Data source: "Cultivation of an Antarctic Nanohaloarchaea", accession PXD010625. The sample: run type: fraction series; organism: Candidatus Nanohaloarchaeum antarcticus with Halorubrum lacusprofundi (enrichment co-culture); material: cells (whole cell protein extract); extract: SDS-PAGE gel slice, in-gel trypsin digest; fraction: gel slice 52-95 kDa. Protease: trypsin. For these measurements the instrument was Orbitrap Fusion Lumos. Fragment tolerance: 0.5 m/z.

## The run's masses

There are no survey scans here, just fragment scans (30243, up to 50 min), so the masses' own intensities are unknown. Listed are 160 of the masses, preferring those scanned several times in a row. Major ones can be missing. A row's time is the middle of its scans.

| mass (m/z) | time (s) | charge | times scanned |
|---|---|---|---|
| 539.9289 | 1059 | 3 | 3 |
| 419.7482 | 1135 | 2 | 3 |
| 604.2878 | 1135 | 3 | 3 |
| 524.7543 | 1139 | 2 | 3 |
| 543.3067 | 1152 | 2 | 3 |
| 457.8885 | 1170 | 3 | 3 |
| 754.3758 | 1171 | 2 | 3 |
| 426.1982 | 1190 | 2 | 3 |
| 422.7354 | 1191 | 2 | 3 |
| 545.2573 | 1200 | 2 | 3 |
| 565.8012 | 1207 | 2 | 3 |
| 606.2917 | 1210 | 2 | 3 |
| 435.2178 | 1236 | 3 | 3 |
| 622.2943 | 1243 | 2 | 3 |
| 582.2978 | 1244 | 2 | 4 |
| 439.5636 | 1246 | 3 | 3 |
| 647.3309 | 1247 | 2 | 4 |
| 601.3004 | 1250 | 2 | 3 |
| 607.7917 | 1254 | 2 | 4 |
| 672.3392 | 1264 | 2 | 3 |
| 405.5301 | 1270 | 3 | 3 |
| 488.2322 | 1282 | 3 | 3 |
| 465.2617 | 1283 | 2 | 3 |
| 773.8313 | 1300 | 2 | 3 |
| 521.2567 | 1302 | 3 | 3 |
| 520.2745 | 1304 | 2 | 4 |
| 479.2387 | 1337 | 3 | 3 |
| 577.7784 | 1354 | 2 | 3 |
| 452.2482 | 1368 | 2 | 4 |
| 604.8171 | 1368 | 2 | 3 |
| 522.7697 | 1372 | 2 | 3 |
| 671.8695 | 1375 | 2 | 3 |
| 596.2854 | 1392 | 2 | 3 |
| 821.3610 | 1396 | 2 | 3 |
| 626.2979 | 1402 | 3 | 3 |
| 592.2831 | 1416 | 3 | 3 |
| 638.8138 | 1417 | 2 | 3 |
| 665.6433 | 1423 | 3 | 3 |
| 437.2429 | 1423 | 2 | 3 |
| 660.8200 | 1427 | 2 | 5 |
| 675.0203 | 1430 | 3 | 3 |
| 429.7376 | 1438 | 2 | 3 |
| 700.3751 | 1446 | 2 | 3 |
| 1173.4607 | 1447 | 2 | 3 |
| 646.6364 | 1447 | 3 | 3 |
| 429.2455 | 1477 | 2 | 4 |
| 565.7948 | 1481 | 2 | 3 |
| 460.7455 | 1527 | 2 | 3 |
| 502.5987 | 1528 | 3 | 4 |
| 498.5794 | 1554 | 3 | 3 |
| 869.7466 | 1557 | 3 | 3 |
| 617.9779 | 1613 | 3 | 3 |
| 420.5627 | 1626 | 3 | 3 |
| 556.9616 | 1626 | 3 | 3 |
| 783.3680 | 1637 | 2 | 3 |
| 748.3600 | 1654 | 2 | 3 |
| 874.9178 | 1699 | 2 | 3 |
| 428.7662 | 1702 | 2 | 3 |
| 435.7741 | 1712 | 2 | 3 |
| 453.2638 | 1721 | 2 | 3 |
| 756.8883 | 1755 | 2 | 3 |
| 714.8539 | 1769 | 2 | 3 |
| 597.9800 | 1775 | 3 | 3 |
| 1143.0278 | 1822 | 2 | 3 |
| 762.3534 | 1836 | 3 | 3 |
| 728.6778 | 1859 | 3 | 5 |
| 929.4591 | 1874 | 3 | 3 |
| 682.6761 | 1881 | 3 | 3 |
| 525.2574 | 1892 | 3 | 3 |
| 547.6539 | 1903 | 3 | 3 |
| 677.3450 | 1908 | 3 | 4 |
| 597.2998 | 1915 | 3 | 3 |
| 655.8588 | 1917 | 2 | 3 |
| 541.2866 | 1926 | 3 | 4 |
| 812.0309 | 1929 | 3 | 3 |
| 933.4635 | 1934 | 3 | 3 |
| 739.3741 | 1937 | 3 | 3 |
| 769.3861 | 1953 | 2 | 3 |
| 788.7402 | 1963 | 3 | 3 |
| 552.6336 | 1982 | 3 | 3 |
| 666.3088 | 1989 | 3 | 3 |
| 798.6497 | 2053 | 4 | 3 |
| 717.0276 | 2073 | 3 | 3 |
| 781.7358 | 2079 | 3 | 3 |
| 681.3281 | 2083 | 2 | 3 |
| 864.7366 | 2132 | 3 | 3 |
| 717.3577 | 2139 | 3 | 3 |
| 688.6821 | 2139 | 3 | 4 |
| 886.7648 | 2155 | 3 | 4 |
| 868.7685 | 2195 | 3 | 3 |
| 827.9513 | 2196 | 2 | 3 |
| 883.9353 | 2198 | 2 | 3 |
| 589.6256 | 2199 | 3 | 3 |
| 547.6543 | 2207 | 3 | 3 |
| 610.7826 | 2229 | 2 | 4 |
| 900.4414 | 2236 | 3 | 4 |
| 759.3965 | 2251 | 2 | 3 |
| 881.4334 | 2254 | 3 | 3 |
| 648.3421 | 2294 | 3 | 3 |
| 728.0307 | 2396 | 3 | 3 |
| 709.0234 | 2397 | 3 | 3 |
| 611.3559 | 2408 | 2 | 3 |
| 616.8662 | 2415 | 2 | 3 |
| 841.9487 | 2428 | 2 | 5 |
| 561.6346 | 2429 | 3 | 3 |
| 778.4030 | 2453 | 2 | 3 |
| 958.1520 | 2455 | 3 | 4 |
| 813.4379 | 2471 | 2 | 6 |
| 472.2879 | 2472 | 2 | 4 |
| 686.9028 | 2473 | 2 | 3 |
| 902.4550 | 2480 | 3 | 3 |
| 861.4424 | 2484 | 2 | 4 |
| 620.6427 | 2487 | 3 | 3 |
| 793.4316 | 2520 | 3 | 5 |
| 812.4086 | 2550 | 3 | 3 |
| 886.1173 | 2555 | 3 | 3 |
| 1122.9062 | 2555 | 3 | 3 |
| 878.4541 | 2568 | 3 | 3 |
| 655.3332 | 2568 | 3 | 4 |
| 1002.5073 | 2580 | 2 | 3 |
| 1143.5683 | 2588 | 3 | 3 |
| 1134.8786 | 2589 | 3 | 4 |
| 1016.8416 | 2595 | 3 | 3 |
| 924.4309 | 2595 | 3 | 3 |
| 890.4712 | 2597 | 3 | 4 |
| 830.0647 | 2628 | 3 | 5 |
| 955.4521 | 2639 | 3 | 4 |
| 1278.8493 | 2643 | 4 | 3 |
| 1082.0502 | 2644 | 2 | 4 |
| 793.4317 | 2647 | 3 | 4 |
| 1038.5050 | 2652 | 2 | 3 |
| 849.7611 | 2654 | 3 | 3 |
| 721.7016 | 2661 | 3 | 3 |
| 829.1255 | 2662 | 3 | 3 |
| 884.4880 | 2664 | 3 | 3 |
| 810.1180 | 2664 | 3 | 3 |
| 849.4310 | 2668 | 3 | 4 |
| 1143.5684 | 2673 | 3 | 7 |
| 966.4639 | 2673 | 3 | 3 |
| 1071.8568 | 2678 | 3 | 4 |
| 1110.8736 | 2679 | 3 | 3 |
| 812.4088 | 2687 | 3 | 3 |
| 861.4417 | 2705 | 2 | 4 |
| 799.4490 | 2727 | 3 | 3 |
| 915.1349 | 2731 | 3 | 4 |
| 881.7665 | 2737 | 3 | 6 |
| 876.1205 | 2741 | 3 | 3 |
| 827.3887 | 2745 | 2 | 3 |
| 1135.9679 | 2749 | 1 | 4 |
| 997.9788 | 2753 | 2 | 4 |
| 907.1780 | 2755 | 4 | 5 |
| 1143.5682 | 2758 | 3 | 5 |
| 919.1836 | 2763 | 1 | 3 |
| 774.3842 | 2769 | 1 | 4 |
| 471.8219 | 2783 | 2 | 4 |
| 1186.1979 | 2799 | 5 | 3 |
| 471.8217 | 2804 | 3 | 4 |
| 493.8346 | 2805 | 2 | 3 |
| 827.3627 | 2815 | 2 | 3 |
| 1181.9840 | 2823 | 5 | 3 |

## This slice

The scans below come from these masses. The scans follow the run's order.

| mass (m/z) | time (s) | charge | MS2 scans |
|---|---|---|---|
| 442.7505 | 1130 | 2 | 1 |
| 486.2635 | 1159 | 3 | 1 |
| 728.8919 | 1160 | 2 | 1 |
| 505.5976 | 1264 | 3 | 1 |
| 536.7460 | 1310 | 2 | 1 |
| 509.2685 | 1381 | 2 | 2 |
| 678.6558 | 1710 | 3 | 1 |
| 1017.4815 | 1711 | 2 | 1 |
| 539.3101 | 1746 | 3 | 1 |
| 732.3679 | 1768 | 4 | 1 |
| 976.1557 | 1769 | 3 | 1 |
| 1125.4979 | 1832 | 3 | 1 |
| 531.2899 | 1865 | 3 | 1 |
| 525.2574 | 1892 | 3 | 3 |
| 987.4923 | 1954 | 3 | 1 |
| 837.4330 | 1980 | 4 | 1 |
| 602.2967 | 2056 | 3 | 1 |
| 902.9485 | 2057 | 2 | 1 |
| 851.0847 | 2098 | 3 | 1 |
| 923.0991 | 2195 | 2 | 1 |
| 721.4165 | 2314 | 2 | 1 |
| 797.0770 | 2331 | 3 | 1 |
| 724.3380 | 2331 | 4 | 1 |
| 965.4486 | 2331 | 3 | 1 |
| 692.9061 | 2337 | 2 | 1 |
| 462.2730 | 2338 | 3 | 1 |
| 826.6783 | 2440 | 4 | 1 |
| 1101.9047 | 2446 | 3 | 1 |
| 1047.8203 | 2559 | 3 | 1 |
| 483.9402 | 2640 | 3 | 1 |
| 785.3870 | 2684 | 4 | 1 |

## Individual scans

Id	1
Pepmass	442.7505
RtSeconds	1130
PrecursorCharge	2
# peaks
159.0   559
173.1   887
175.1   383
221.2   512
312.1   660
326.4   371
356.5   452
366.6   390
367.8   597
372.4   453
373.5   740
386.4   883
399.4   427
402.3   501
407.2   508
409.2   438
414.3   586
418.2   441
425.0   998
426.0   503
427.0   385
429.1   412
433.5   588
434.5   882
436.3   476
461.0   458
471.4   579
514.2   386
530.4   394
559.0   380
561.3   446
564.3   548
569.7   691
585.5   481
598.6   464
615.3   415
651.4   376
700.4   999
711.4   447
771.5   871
What each peak is: y1 at 175.1, y7++ at 386.4, b4 at 414.3, y4 at 471.4, y5 at 585.5, y6 at 700.4, y7 at 771.5
Plausible peptides:
1. IADNPAKR (prob. 85%)
2. another sequence or form (prob. 15%)

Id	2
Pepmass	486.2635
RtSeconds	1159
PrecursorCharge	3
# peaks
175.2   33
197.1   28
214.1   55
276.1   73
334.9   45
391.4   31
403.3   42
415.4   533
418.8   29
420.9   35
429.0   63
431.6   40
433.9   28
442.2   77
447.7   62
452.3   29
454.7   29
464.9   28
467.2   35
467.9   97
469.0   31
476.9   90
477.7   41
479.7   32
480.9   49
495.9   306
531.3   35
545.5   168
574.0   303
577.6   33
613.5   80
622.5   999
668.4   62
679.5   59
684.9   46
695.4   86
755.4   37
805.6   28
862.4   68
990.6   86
What each peak is: y1 at 175.2, b2-NH3 at 197.1, b2 at 214.1, y5++ at 334.9, y6++ at 403.3, y12+++ at 415.4, y9++ at 495.9, y4 at 531.3, y10++ at 545.5, y11++ at 574.0, y12-H2O++ at 613.5, y12++ at 622.5, y5 at 668.4, y13++ at 679.5, y6 at 805.6, y7 at 862.4, y9 at 990.6
Plausible peptides:
1. VNPGVGAGHHEKVR (prob. 99%)

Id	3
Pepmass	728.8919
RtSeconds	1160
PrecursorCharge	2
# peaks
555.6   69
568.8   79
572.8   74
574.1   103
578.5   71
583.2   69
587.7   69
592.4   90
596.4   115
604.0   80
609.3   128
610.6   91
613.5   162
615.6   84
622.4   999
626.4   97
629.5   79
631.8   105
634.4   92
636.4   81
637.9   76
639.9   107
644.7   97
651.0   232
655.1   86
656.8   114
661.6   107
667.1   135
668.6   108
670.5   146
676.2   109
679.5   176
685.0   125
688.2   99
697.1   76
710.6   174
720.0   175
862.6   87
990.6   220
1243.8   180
The same neutral mass as scan 2, in a different charge state and at about the same time. Shared peaks include that scan's y5, y7, y9, y11++, y12++ and y13++.
What each peak is: y11++ at 574.1, b7-NH3 at 578.5, y12++ at 622.4, b8-H2O at 634.4, y5 at 668.6, y13++ at 679.5, parent-H2O++ at 720.0, y7 at 862.6, y9 at 990.6, y12 at 1243.8
Plausible peptides:
1. VNPGVGAGHHEKVR (prob. 99%)

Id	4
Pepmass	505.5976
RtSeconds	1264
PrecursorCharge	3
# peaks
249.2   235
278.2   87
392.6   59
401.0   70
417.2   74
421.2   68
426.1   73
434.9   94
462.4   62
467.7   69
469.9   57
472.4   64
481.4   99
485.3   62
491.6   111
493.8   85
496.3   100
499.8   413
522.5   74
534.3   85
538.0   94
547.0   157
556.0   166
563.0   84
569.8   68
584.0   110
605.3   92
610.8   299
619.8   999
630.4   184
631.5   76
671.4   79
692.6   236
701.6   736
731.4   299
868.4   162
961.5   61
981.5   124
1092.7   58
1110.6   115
What each peak is: none made
Plausible peptides: no peptide assigned

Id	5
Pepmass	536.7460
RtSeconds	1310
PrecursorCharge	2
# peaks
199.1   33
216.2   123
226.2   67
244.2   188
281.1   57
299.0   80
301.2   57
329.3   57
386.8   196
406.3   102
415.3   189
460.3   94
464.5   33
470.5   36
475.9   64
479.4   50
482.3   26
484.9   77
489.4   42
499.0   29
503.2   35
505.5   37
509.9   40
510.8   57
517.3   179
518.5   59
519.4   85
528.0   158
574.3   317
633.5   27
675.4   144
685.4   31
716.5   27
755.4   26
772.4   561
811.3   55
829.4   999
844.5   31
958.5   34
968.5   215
What each peak is: a2 at 216.2, b2-H2O at 226.2, b2 at 244.2, b3 at 301.2, y8++ at 386.8, y9-H2O++ at 406.3, y9++ at 415.3, y4 at 460.3, b5-NH3 at 482.3, y5 at 517.3, y5 isotope at 518.5, parent-H2O++ at 528.0, y6 at 574.3, y7 at 675.4, y8-NH3 at 755.4, y8 at 772.4, y9-H2O at 811.3, y9 at 829.4, y10 at 958.5
Plausible peptides:
1. NEGPTGGPGMR (prob. 99%)

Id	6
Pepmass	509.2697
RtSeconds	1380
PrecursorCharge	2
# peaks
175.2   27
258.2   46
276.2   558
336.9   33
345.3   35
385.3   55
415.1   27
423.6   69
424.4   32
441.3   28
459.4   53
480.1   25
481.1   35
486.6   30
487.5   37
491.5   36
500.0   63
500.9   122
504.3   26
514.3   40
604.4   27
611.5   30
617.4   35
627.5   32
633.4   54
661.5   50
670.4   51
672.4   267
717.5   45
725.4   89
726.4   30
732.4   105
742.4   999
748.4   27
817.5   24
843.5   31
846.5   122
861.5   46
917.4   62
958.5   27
What each peak is: y1 at 175.2, y2 at 276.2, b3 at 385.3, y4 at 504.3, b4 at 514.3, b5 at 627.5, y5 at 633.4, b6-NH3 at 725.4, b6-NH3 isotope at 726.4, b6 at 742.4, y6 at 748.4, y7 at 861.5
Plausible peptides:
1. RLDEIDTR (prob. 99%)

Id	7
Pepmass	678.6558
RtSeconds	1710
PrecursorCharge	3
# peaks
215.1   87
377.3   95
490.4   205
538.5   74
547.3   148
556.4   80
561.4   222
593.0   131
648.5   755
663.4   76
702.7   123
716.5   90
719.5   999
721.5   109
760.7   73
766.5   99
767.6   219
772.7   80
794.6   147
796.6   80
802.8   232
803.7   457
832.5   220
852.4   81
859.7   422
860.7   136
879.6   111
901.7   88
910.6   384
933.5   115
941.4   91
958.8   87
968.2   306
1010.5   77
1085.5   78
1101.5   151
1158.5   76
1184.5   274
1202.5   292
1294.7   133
What each peak is: b2 at 215.1, y3 at 377.3, y4 at 490.4, y10-H2O++ at 538.5, y10++ at 547.3, y5 at 561.4, b12-H2O++ at 593.0, y6 at 648.5, y14++ at 716.5, y7 at 719.5, y16++ at 802.8, y8 at 832.5, y17++ at 859.7, y18-H2O++ at 901.7, y18++ at 910.6, y9 at 933.5, b10 at 941.4, y19++ at 968.2, b11 at 1101.5, b12-H2O at 1184.5, b12 at 1202.5, y13 at 1294.7
Plausible peptides:
1. VDTDATHGSGC(cam)TLASAITTR (prob. 99%)

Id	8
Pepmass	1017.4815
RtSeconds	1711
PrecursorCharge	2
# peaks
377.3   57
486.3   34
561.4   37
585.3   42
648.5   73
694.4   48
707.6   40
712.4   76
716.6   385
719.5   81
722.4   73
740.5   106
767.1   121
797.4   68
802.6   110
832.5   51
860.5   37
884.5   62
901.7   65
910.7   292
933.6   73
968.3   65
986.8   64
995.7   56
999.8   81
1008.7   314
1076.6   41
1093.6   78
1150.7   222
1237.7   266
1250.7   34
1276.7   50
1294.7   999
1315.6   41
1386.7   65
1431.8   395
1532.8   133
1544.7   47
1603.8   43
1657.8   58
The same neutral mass as scan 7, at another charge and at about the same time. Shared peaks include scan 7's y7, y8, y9, y13, y14++, y16++, y18++ and y19++.
What each peak is: y3 at 377.3, y5 at 561.4, b6-H2O at 585.3, y6 at 648.5, y14-H2O++ at 707.6, a7 at 712.4, y14++ at 716.6, y7 at 719.5, b7-H2O at 722.4, b7 at 740.5, y15++ at 767.1, b8 at 797.4, y16++ at 802.6, y8 at 832.5, b9 at 884.5, y18-H2O++ at 901.7, y18++ at 910.7, y9 at 933.6, y19++ at 968.3, parent-H2O++ at 1008.7, y10-NH3 at 1076.6, y10 at 1093.6, y11 at 1150.7, y12 at 1237.7, y13-H2O at 1276.7, y13 at 1294.7, b13 at 1315.6, b14 at 1386.7, y14 at 1431.8, y15 at 1532.8, b16 at 1544.7, y16 at 1603.8, b17 at 1657.8
Plausible peptides:
1. VDTDATHGSGC(cam)TLASAITTR (prob. 99%)

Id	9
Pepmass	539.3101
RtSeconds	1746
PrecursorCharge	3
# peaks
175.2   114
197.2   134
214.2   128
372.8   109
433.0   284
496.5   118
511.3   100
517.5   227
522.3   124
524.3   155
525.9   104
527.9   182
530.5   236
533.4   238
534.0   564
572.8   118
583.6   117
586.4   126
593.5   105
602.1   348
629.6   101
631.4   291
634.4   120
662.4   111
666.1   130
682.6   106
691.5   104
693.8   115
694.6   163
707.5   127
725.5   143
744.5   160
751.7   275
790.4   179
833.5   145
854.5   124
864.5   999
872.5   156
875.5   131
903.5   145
What each peak is: y1 at 175.2, y6++ at 372.8, b5 at 511.3, y4 at 517.5, parent-H2O+++ at 533.4, y10++ at 602.1, y5 at 631.4, y11++ at 666.1, b7 at 725.5, y6 at 744.5, b8-H2O at 854.5, b8 at 872.5
Plausible peptides:
1. EGVKPTLFINKVDR (prob. 99%)

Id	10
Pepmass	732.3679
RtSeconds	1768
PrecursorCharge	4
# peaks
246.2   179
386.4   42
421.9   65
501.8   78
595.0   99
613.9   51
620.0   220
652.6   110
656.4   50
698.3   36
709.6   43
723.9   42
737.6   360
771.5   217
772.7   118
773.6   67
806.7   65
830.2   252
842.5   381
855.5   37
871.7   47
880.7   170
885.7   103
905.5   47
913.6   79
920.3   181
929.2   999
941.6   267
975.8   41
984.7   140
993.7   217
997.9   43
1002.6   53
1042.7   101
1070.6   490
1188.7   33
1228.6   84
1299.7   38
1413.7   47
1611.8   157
What each peak is: y2 at 246.2, b7++ at 386.4, b8++ at 421.9, y9++ at 501.8, y11++ at 595.0, y18+++ at 620.0, y12++ at 652.6, b6 at 656.4, y14++ at 737.6, b7 at 771.5, b7 isotope at 772.7, y16++ at 830.2, b8 at 842.5, y17-H2O++ at 871.7, y17++ at 880.7, b18++ at 905.5, a9 at 913.6, y18-H2O++ at 920.3, y18++ at 929.2, b9 at 941.6, y19-H2O++ at 984.7, y19++ at 993.7, y9 at 1002.6, b10 at 1070.6, y11 at 1188.7
Plausible peptides:
1. IRDGTIDAVEPTNAGLDADTGERVVDAR (prob. 99%)

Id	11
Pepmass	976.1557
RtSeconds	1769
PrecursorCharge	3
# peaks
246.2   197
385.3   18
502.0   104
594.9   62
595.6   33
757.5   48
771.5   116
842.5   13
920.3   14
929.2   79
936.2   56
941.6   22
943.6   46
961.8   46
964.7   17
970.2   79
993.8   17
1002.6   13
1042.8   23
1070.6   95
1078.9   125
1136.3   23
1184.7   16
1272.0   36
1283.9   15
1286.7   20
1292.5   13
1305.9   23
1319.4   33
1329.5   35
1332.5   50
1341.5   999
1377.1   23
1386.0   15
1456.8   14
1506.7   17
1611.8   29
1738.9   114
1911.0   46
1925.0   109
The same neutral mass as scan 10, at another charge and at about the same time. The peaks in common include that scan's b8, b9, b10, y2, y9, y9++, y11++ and y18++.
What each peak is: y2 at 246.2, b3 at 385.3, y9++ at 502.0, y11++ at 594.9, b7 at 771.5, b8 at 842.5, y18++ at 929.2, b9 at 941.6, parent-H2O+++ at 970.2, y9 at 1002.6, b10 at 1070.6, y21++ at 1078.9, y22++ at 1136.3, y25++ at 1272.0, y26++ at 1329.5, b26++ at 1341.5, b27++ at 1377.1, b17 at 1738.9, b19 at 1925.0
Plausible peptides:
1. IRDGTIDAVEPTNAGLDADTGERVVDAR (prob. 90%)

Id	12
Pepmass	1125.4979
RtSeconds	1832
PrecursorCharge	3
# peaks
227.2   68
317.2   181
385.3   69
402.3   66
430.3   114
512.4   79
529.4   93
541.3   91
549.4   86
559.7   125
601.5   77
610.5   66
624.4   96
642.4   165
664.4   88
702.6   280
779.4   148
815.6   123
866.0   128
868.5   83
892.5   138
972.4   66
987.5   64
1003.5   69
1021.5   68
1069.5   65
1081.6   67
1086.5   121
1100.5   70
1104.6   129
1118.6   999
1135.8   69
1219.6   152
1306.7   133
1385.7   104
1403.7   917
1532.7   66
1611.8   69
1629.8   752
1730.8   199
What each peak is: b3 at 317.2, a4 at 402.3, b4 at 430.3, b5-NH3 at 512.4, b5 at 529.4, y5 at 549.4, y10++ at 559.7, y11++ at 610.5, y6 at 664.4, y13++ at 702.6, y7 at 779.4, y15++ at 815.6, y16++ at 866.0, y8 at 892.5, y9 at 1021.5, b21-H2O++ at 1069.5, b10-H2O at 1086.5, y10-H2O at 1100.5, b10 at 1104.6, y10 at 1118.6, y11 at 1219.6, y12 at 1306.7, y13-H2O at 1385.7, y13 at 1403.7, y14 at 1532.7, y15-H2O at 1611.8, y15 at 1629.8, y16 at 1730.8
Plausible peptides:
1. SNDIVETDETPADTGVTPEPSTPEIDDSDAEK (prob. 99%)

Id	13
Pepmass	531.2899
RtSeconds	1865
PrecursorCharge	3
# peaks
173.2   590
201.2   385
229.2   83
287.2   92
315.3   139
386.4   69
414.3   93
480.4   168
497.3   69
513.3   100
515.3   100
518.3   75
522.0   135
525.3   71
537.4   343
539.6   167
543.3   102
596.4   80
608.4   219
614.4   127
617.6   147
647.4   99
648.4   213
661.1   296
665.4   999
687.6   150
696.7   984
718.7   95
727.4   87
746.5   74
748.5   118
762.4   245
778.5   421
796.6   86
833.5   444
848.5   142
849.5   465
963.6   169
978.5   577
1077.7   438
What each peak is: a2 at 173.2, b2 at 201.2, y4 at 480.4, b6-H2O at 497.3, b6 at 515.3, parent-H2O+++ at 525.3, y5 at 537.4, y11++ at 539.6, b7-H2O or b14-H2O++ at 596.4, y6 at 608.4, b7 at 614.4, y13++ at 617.6, y7-H2O at 647.4, y7-NH3 at 648.4, y14++ at 661.1, y7 at 665.4, y15-H2O++ at 687.6, y15++ at 696.7, y8 at 778.5, y9 at 849.5, y10 at 978.5, y11 at 1077.7
Plausible peptides:
1. TVASGVVEALGAGPAHR (prob. 99%)

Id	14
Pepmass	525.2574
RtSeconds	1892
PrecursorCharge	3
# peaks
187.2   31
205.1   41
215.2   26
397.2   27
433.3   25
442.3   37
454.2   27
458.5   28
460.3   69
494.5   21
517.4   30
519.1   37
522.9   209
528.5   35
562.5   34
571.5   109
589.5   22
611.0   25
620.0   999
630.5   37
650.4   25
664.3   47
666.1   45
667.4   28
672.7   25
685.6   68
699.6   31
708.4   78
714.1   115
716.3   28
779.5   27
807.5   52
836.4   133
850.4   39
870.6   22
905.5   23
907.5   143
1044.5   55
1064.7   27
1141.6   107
What each peak is: b2 at 205.1, y7++ at 397.2, b4 at 433.3, y4-H2O at 442.3, y9++ at 454.2, y4 at 460.3, y10++ at 522.9, y11++ at 571.5, y12++ at 620.0, y6 at 630.5, b6 at 667.4, y13++ at 685.6, y14++ at 714.1, y8 at 850.4, y9 at 907.5, y10 at 1044.5, y11 at 1141.6
Plausible peptides:
1. FGMPPHGGYGLGLDR (prob. 99%)

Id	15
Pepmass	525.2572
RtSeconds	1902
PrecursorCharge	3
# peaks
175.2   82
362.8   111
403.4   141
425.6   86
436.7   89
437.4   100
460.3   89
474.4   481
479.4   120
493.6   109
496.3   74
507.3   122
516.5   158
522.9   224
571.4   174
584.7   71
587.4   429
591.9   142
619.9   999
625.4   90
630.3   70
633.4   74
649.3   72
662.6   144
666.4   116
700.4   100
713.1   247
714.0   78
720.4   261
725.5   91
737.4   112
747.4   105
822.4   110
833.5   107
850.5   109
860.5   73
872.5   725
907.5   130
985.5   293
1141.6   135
Same precursor as scan 14 and at about the same time. Shared peaks include scan 14's y4, y6, y8, y9, y10++, y11, y11++ and y12++.
What each peak is: y1 at 175.2, b7++ at 362.8, y3 at 403.4, y8++ at 425.6, y4 at 460.3, y10++ at 522.9, y11++ at 571.4, y12++ at 619.9, y6 at 630.3, b6-H2O at 649.3, b14++ at 700.4, y8-NH3 at 833.5, y8 at 850.5, y9 at 907.5, y11 at 1141.6
Plausible peptides:
1. FGMPPHGGYGLGLDR (prob. 99%)

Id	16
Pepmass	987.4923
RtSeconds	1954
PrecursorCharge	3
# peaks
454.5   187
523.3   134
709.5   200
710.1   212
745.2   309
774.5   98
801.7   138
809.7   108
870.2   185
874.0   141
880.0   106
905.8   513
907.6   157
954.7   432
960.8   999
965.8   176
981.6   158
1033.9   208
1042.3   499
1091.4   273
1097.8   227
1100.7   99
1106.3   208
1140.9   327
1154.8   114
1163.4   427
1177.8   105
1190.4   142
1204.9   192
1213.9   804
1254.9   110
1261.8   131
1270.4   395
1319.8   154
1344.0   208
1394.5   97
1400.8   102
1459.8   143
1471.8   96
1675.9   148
What each peak is: y8++ at 454.5, y5 at 523.3, y14++ at 709.5, y15++ at 745.2, y16++ at 801.7, y24+++ at 809.7, y17++ at 870.2, y18++ at 905.8, y8 at 907.6, b20-H2O++ at 960.8, y21++ at 1042.3, y22++ at 1106.3, y23++ at 1163.4, y24++ at 1213.9, y25++ at 1270.4, y26++ at 1344.0, y27++ at 1394.5, y14-NH3 at 1400.8, b14 at 1471.8
Plausible peptides:
1. TATFLTNQGTDAHLAPGAIGDLRDGAGYR via the M+1 peak (prob. 85%)
2. TATFLTN(deam)QGTDAHLAPGAIGDLRDGAGYR (prob. 10%)
The 1 Da shift has two readings: isotope or deamidation.

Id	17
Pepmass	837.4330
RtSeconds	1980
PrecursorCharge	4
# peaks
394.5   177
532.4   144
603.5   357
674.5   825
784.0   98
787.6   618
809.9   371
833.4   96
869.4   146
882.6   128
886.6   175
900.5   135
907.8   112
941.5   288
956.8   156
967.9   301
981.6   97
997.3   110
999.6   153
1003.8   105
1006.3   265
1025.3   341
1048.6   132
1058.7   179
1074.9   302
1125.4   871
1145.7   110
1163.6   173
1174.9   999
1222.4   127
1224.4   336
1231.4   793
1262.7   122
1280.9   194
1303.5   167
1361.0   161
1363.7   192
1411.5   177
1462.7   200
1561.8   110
What each peak is: y7++ at 394.5, y4 at 532.4, y5 at 603.5, y6 at 674.5, y7 at 787.6, parent-H2O++++ at 833.4, y25+++ or b17-H2O++ at 869.4, b9-H2O at 882.6, y8 at 886.6, b9 at 900.5, y27+++ at 941.5, b19++ at 956.8, y18++ at 967.9, b10-H2O at 981.6, b20-H2O++ or y29-H2O+++ at 997.3, b10 at 999.6, b20++ at 1006.3, y19++ at 1025.3, y10 at 1058.7, y20++ at 1074.9, y21++ at 1125.4, y22++ at 1174.9, b24-H2O++ at 1222.4, y23++ at 1224.4, b24++ at 1231.4, b25++ at 1280.9, y25++ at 1303.5, y26++ at 1361.0, b27-H2O++ at 1363.7, y27++ at 1411.5
Plausible peptides:
1. LPESVTDGTVVTVDGERGVVYDGDVIAATQKR (prob. 99%)

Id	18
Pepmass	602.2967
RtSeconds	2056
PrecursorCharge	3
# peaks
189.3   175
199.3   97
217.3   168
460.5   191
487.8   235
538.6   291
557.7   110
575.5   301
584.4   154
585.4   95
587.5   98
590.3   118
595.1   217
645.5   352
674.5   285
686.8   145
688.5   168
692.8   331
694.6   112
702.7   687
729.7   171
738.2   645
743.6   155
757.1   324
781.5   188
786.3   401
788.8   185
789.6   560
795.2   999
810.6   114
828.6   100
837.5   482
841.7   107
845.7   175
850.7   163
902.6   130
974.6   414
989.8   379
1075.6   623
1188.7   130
What each peak is: b2 at 217.3, y4 at 460.5, y8++ at 487.8, y9++ at 538.6, y5 at 575.5, y10++ at 595.1, y11++ at 645.5, y6 at 674.5, y12++ at 702.7, y13++ at 738.2, y14++ at 795.2, y7 at 837.5, y15++ at 845.7, y8 at 974.6, y9 at 1075.6, y10 at 1188.7
Plausible peptides:
1. DTNANTITHYVDATLR (prob. 99%)

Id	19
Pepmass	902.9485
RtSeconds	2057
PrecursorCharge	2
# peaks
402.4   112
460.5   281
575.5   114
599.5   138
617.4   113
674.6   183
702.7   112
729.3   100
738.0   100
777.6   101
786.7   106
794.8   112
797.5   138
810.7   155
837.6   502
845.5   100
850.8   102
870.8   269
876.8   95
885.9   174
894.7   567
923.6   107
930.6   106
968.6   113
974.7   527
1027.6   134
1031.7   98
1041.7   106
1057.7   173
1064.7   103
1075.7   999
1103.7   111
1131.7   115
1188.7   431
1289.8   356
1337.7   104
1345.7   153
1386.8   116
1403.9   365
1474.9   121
The same neutral mass as scan 18, in a different charge state and at about the same time. Recurring here: that scan's y6, y7, y8, y9, y10, y12++, y13++ and y15++.
What each peak is: b4 at 402.4, y4 at 460.5, y5 at 575.5, b6-H2O at 599.5, b6 at 617.4, y6 at 674.6, y12++ at 702.7, y13++ at 738.0, y7 at 837.6, y15++ at 845.5, b9 at 968.6, y8 at 974.7, y9-H2O at 1057.7, y9 at 1075.7, a10 at 1103.7, b10 at 1131.7, y10 at 1188.7, y11 at 1289.8, b12 at 1345.7, y12-NH3 at 1386.8, y12 at 1403.9, y13 at 1474.9
Plausible peptides:
1. DTNANTITHYVDATLR (prob. 99%)

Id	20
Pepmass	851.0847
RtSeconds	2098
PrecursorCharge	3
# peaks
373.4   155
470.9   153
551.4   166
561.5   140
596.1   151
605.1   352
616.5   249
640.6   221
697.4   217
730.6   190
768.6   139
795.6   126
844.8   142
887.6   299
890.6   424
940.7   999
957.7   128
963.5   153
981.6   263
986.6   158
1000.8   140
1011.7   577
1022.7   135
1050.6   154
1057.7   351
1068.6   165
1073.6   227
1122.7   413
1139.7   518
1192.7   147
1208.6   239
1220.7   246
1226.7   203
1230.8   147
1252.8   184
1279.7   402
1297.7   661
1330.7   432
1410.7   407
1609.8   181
What each peak is: parent-H2O+++ at 844.8, b8 at 887.6, y8 at 890.6, b9 at 986.6, b10 at 1057.7, b11 at 1220.7, y12 at 1330.7
Plausible peptides:
1. QREIDSSAVAYPDDIPIAFEEGK via the M+1 peak (prob. 80%)
2. another sequence or form (prob. 20%)

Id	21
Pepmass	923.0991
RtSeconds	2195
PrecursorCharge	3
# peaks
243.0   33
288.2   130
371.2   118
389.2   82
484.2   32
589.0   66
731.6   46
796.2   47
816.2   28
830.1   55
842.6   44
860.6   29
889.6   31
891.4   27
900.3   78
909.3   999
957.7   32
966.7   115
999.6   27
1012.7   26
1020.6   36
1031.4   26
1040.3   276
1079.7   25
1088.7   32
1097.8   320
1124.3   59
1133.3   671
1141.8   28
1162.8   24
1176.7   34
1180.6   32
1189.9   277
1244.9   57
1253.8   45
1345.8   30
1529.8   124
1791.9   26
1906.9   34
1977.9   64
What each peak is: b2-H2O at 243.0, y2 at 288.2, b3-H2O at 371.2, b3 at 389.2, b4-H2O at 484.2, y14++ at 731.6, y16++ at 860.6, y17++ at 909.3, y18-H2O++ at 957.7, y18++ at 966.7, y10 at 1020.6, y19++ at 1040.3, y20-H2O++ at 1088.7, y20++ at 1097.8, y21++ at 1133.3, y11 at 1176.7, y22-H2O++ at 1180.6, y22++ at 1189.9, y23++ at 1253.8, y13-NH3 at 1345.8
Plausible peptides:
1. EMQIADFDPEEVADRTTGLTGSDLR via the M+1 peak (prob. 99%)

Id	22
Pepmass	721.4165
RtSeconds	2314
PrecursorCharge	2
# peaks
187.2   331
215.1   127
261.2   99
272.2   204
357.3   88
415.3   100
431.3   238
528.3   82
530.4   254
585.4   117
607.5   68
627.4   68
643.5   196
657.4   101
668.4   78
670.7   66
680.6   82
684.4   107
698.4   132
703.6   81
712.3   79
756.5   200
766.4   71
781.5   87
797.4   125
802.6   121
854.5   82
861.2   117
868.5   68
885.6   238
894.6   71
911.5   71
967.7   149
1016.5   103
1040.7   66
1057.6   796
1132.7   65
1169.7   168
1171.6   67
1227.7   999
What each peak is: a2 at 187.2, b2 at 215.1, y2 at 261.2, b3 at 272.2, a4 at 357.3, y4 at 431.3, y5 at 530.4, y6 at 643.5, b6-H2O at 668.4, y7 at 756.5, b7-H2O at 781.5, y8-NH3 at 868.5, y8 at 885.6, b8-H2O at 894.6, y9-NH3 at 1040.7, y9 at 1057.6, y11 at 1227.7
Plausible peptides:
1. TLGID(cam)ELIVAVNK (prob. 85%)
2. another sequence or form (prob. 15%)

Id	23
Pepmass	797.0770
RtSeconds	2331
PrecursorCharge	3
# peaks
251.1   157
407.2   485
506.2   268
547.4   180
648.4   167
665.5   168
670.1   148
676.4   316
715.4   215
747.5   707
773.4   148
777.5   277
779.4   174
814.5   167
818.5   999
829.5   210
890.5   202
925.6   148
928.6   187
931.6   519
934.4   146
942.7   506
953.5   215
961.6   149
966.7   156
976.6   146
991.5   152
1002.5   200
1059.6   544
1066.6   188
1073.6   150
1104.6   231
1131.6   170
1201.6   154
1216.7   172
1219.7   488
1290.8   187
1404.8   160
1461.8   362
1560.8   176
What each peak is: a2 at 251.1, b3 at 407.2, b4 at 506.2, y5 at 547.4, y6 at 676.4, y7 at 747.5, b15-H2O++ at 777.5, y8 at 818.5, b7 at 829.5, b8 at 928.6, y9 at 931.6, y19++ at 942.7, y10 at 1002.5, y11 at 1059.6, y12-H2O at 1201.6, y12 at 1219.7, y13 at 1290.8, y14 at 1404.8, y15 at 1461.8, y16 at 1560.8
Plausible peptides:
1. DYQVPLLVGNAC(cam)GAIAAETVTAR (prob. 99%)

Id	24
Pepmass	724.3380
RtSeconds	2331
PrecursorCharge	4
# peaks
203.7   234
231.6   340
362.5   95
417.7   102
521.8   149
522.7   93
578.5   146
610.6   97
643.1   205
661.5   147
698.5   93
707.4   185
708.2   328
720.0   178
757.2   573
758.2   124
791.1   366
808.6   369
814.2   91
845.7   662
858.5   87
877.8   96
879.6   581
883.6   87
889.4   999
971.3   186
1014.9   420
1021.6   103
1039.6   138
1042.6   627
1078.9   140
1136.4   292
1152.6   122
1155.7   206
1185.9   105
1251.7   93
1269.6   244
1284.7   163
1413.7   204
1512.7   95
What each peak is: y9++ at 521.8, y10++ at 578.5, y11++ at 643.1, y6 at 661.5, y12-H2O++ at 698.5, y12++ at 707.4, parent-H2O++++ at 720.0, y13++ at 757.2, y21+++ at 791.1, y7 at 808.6, y15++ at 877.8, y8 at 879.6, y17++ at 971.3, y18++ at 1014.9, y9 at 1042.6, y19++ at 1078.9, y20++ at 1136.4, y10 at 1155.7, y21++ at 1185.9, b11-H2O at 1251.7, b11 at 1269.6, y11 at 1284.7, y12 at 1413.7, y13 at 1512.7
Plausible peptides:
1. TEMYVDKSGEEIVEELYAFEDKGGR (prob. 99%)

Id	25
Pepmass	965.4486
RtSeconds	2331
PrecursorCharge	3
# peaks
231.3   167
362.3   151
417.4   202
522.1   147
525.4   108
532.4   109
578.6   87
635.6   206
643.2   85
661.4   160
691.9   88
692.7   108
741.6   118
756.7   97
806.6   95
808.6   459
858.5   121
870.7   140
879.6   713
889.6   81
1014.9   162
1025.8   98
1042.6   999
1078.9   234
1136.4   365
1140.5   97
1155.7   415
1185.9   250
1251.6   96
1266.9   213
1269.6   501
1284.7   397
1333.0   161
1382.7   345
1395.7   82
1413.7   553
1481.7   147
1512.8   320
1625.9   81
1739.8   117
The same neutral mass as scan 24, in a different charge state and at about the same time. Shared peaks include scan 24's y10++, y11, y12, y13, y18++, y19++, y20++ and y21++.
What each peak is: b2 at 231.3, b3 at 362.3, y4 at 417.4, y9++ at 522.1, b4 at 525.4, y5 at 532.4, y10++ at 578.6, b11++ at 635.6, y6 at 661.4, b12++ at 691.9, b13++ at 741.6, y13++ at 756.7, y7 at 808.6, b15++ at 870.7, y8 at 879.6, y18++ at 1014.9, y9 at 1042.6, y19++ at 1078.9, y20++ at 1136.4, b10 at 1140.5, y10 at 1155.7, y21++ at 1185.9, b11-H2O at 1251.6, b11 at 1269.6, y11 at 1284.7, y23++ at 1333.0, b12 at 1382.7, y12-H2O at 1395.7, y12 at 1413.7, b13 at 1481.7, y13 at 1512.8, y14 at 1625.9, b15 at 1739.8
Plausible peptides:
1. TEMYVDKSGEEIVEELYAFEDKGGR (prob. 99%)

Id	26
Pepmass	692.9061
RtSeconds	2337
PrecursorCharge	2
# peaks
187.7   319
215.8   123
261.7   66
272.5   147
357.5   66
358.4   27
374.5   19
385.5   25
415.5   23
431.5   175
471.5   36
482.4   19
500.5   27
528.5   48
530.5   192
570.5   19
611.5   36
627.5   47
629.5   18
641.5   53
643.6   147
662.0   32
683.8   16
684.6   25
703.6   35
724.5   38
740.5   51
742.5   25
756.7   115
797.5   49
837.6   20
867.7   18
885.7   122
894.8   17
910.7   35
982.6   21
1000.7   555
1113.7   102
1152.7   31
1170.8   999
Against scan 22, this peptide measures about 57.02 Da lighter. Recurring here: that scan's y4, y5, y6, y7 and y8. Shifted by that mass: scan 22's y9 to 1000.7, y11 to 1170.8.
What each peak is: a4 at 357.5, b4 at 385.5, y4 at 431.5, b5-H2O at 482.4, b5 at 500.5, y5 at 530.5, b6-H2O at 611.5, b6 at 629.5, y6 at 643.6, b7-H2O at 724.5, b7 at 742.5, y7 at 756.7, b8-H2O at 837.6, y8-H2O at 867.7, y8 at 885.7, y9-H2O at 982.6, y9 at 1000.7, y10 at 1113.7, y11-H2O at 1152.7, y11 at 1170.8
Plausible peptides:
1. TLGIDELIVAVNK (prob. 99%)

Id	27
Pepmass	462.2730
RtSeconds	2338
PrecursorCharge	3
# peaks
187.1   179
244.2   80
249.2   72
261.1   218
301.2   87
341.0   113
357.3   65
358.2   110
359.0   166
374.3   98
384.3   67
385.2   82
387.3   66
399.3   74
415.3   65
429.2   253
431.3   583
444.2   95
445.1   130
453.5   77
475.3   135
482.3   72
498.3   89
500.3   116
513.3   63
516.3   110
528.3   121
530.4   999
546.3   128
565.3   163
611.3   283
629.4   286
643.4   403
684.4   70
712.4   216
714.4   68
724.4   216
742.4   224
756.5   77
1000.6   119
The same neutral mass as scan 26, at another charge and at about the same time. Shared peaks include that scan's b5, b6, b7, y4, y5, y6, y7 and y9.
What each peak is: a2 at 187.1, y2 at 261.1, a4 at 357.3, b4 at 385.2, y4 at 431.3, b5-H2O at 482.3, b5 at 500.3, y5 at 530.4, b6-H2O or b12-H2O++ at 611.3, b6 at 629.4, y6 at 643.4, b7-H2O at 724.4, b7 at 742.4, y7 at 756.5, y9 at 1000.6
Plausible peptides:
1. TLGIDELIVAVNK (prob. 99%)

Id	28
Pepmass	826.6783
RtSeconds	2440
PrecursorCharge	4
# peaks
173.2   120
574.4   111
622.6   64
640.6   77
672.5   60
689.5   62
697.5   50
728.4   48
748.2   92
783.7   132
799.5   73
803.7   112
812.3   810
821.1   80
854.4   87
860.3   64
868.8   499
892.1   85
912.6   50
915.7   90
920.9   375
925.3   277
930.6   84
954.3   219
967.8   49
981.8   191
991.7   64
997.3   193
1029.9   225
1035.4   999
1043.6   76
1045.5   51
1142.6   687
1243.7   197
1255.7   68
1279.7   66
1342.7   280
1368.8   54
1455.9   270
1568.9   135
What each peak is: a2 at 173.2, y5 at 574.4, b11++ at 622.6, y11++ at 640.6, y6 at 689.5, y12++ at 697.5, b13++ at 728.4, y14++ at 783.7, y15-NH3++ at 803.7, y15++ at 812.3, y23+++ at 854.4, y16++ at 868.8, y24+++ at 892.1, y8-H2O at 912.6, y25+++ at 920.9, y17++ at 925.3, y8 at 930.6, y26+++ at 954.3, y18++ at 981.8, y27+++ at 997.3, y28+++ at 1035.4, y9 at 1045.5, y10 at 1142.6, b11 at 1243.7, y11 at 1279.7, b12 at 1342.7, b13 at 1455.9, b14 at 1568.9
Plausible peptides:
1. SIDEVSLVRDEVLLIGATNHPDQLDAAAWR (prob. 99%)

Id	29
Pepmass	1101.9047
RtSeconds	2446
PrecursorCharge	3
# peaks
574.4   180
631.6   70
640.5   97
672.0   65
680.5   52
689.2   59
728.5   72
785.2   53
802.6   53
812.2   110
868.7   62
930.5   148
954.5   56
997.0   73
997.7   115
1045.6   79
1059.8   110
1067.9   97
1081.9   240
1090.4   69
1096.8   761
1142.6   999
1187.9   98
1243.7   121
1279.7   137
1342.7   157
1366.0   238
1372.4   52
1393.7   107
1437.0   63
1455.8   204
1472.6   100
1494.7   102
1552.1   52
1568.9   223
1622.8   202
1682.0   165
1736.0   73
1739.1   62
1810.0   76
Same neutral mass as scan 28, in a different charge state and at about the same time. Recurring here: scan 28's y8, y9, y10, y11, y11++, y15++, y16++ and y27+++.
What each peak is: y5 at 574.4, y11++ at 640.5, b12++ at 672.0, b13++ at 728.5, b14++ at 785.2, y7 at 802.6, y15++ at 812.2, y16++ at 868.7, y8 at 930.5, y27+++ at 997.0, y9 at 1045.6, b20++ at 1081.9, y10 at 1142.6, b22++ at 1187.9, b11 at 1243.7, y11 at 1279.7, b12 at 1342.7, b25++ at 1366.0, y12 at 1393.7, b27++ at 1437.0, b13 at 1455.8, b28++ at 1472.6, y13 at 1494.7, b14 at 1568.9, y15 at 1622.8, b15 at 1682.0, y16 at 1736.0, b16 at 1739.1, b17 at 1810.0
Plausible peptides:
1. SIDEVSLVRDEVLLIGATNHPDQLDAAAWR (prob. 99%)

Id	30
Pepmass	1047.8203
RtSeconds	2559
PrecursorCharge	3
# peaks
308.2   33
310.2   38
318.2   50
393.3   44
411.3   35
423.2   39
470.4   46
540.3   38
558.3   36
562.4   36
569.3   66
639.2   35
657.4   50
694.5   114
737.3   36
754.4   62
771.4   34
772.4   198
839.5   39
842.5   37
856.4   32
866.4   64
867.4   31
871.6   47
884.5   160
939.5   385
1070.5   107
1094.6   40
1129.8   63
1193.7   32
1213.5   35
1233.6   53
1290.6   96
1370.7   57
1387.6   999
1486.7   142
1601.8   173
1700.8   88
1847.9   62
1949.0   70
What each peak is: b2 at 308.2, y6++ at 393.3, y8++ at 470.4, y4 at 569.3, b5-H2O at 639.2, b5 at 657.4, y12++ at 694.5, b6-NH3 at 754.4, b6 at 771.4, y7 at 842.5, a7 at 856.4, b7-H2O at 866.4, b7 at 884.5, y8 at 939.5, y9 at 1070.5, b9 at 1094.6, y20++ at 1129.8, b10 at 1193.7, y10 at 1233.6, y11 at 1290.6, y12-NH3 at 1370.7, y12 at 1387.6, y13 at 1486.7, y14 at 1601.8, y15 at 1700.8, y16 at 1847.9, y17 at 1949.0
Plausible peptides:
1. FC(cam)DSFNIPIVTFVDVPGYMPGTDQEHR (prob. 99%)

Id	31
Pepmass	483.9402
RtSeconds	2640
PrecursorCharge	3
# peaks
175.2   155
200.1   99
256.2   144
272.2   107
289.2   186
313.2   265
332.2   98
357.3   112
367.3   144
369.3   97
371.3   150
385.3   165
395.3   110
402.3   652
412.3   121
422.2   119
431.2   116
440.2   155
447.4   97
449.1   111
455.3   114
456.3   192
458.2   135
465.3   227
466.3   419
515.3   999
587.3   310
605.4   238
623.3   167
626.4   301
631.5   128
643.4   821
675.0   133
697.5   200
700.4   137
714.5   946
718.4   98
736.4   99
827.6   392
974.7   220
What each peak is: y1 or b2 at 175.2, b3-H2O at 256.2, y2-NH3 at 272.2, y2 at 289.2, y3-NH3 at 385.3, b8-H2O++ at 395.3, y3 at 402.3, b5-H2O at 458.2, y4 at 515.3, b6 at 623.3, y5-NH3 at 626.4, y5 at 643.4, y6-NH3 at 697.5, y6 at 714.5, b7-H2O at 718.4, b7 at 736.4, y7 at 827.6, y8 at 974.7
Plausible peptides:
1. SSVTTFLAQLLNR (prob. 99%)

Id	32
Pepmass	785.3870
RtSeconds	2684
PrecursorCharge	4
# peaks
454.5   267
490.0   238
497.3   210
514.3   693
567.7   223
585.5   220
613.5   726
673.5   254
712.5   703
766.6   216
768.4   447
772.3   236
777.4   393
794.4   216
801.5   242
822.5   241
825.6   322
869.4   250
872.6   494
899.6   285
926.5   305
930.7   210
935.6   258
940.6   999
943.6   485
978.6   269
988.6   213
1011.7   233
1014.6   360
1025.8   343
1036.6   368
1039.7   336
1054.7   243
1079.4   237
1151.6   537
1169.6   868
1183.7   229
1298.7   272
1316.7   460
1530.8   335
What each peak is: none made
Plausible peptides: no reliable match

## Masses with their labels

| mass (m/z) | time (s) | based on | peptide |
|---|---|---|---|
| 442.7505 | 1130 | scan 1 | IADNPAKR |
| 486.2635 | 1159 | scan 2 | VNPGVGAGHHEKVR |
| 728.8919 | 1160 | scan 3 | VNPGVGAGHHEKVR |
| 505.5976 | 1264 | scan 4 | not assigned |
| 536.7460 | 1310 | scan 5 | NEGPTGGPGMR |
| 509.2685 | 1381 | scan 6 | RLDEIDTR |
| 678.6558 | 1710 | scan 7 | VDTDATHGSGC(cam)TLASAITTR |
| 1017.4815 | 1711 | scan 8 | VDTDATHGSGC(cam)TLASAITTR |
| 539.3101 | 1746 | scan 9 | EGVKPTLFINKVDR |
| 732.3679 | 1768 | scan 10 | IRDGTIDAVEPTNAGLDADTGERVVDAR |
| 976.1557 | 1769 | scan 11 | IRDGTIDAVEPTNAGLDADTGERVVDAR |
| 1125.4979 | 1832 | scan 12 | SNDIVETDETPADTGVTPEPSTPEIDDSDAEK |
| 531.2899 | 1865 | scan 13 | TVASGVVEALGAGPAHR |
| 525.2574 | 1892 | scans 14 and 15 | FGMPPHGGYGLGLDR |
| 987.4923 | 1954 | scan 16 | TATFLTNQGTDAHLAPGAIGDLRDGAGYR via the M+1 peak |
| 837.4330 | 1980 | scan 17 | LPESVTDGTVVTVDGERGVVYDGDVIAATQKR |
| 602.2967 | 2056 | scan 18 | DTNANTITHYVDATLR |
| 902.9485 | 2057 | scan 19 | DTNANTITHYVDATLR |
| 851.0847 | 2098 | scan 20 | QREIDSSAVAYPDDIPIAFEEGK via the M+1 peak (uncertain) |
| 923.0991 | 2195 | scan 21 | EMQIADFDPEEVADRTTGLTGSDLR via the M+1 peak |
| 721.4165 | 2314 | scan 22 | TLGID(cam)ELIVAVNK |
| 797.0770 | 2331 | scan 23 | DYQVPLLVGNAC(cam)GAIAAETVTAR |
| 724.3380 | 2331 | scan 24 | TEMYVDKSGEEIVEELYAFEDKGGR |
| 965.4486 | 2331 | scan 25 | TEMYVDKSGEEIVEELYAFEDKGGR |
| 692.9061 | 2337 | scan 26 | TLGIDELIVAVNK |
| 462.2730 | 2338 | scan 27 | TLGIDELIVAVNK |
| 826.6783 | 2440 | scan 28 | SIDEVSLVRDEVLLIGATNHPDQLDAAAWR |
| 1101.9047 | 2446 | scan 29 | SIDEVSLVRDEVLLIGATNHPDQLDAAAWR |
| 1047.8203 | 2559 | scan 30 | FC(cam)DSFNIPIVTFVDVPGYMPGTDQEHR |
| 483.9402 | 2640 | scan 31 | SSVTTFLAQLLNR |
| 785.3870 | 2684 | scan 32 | not assigned |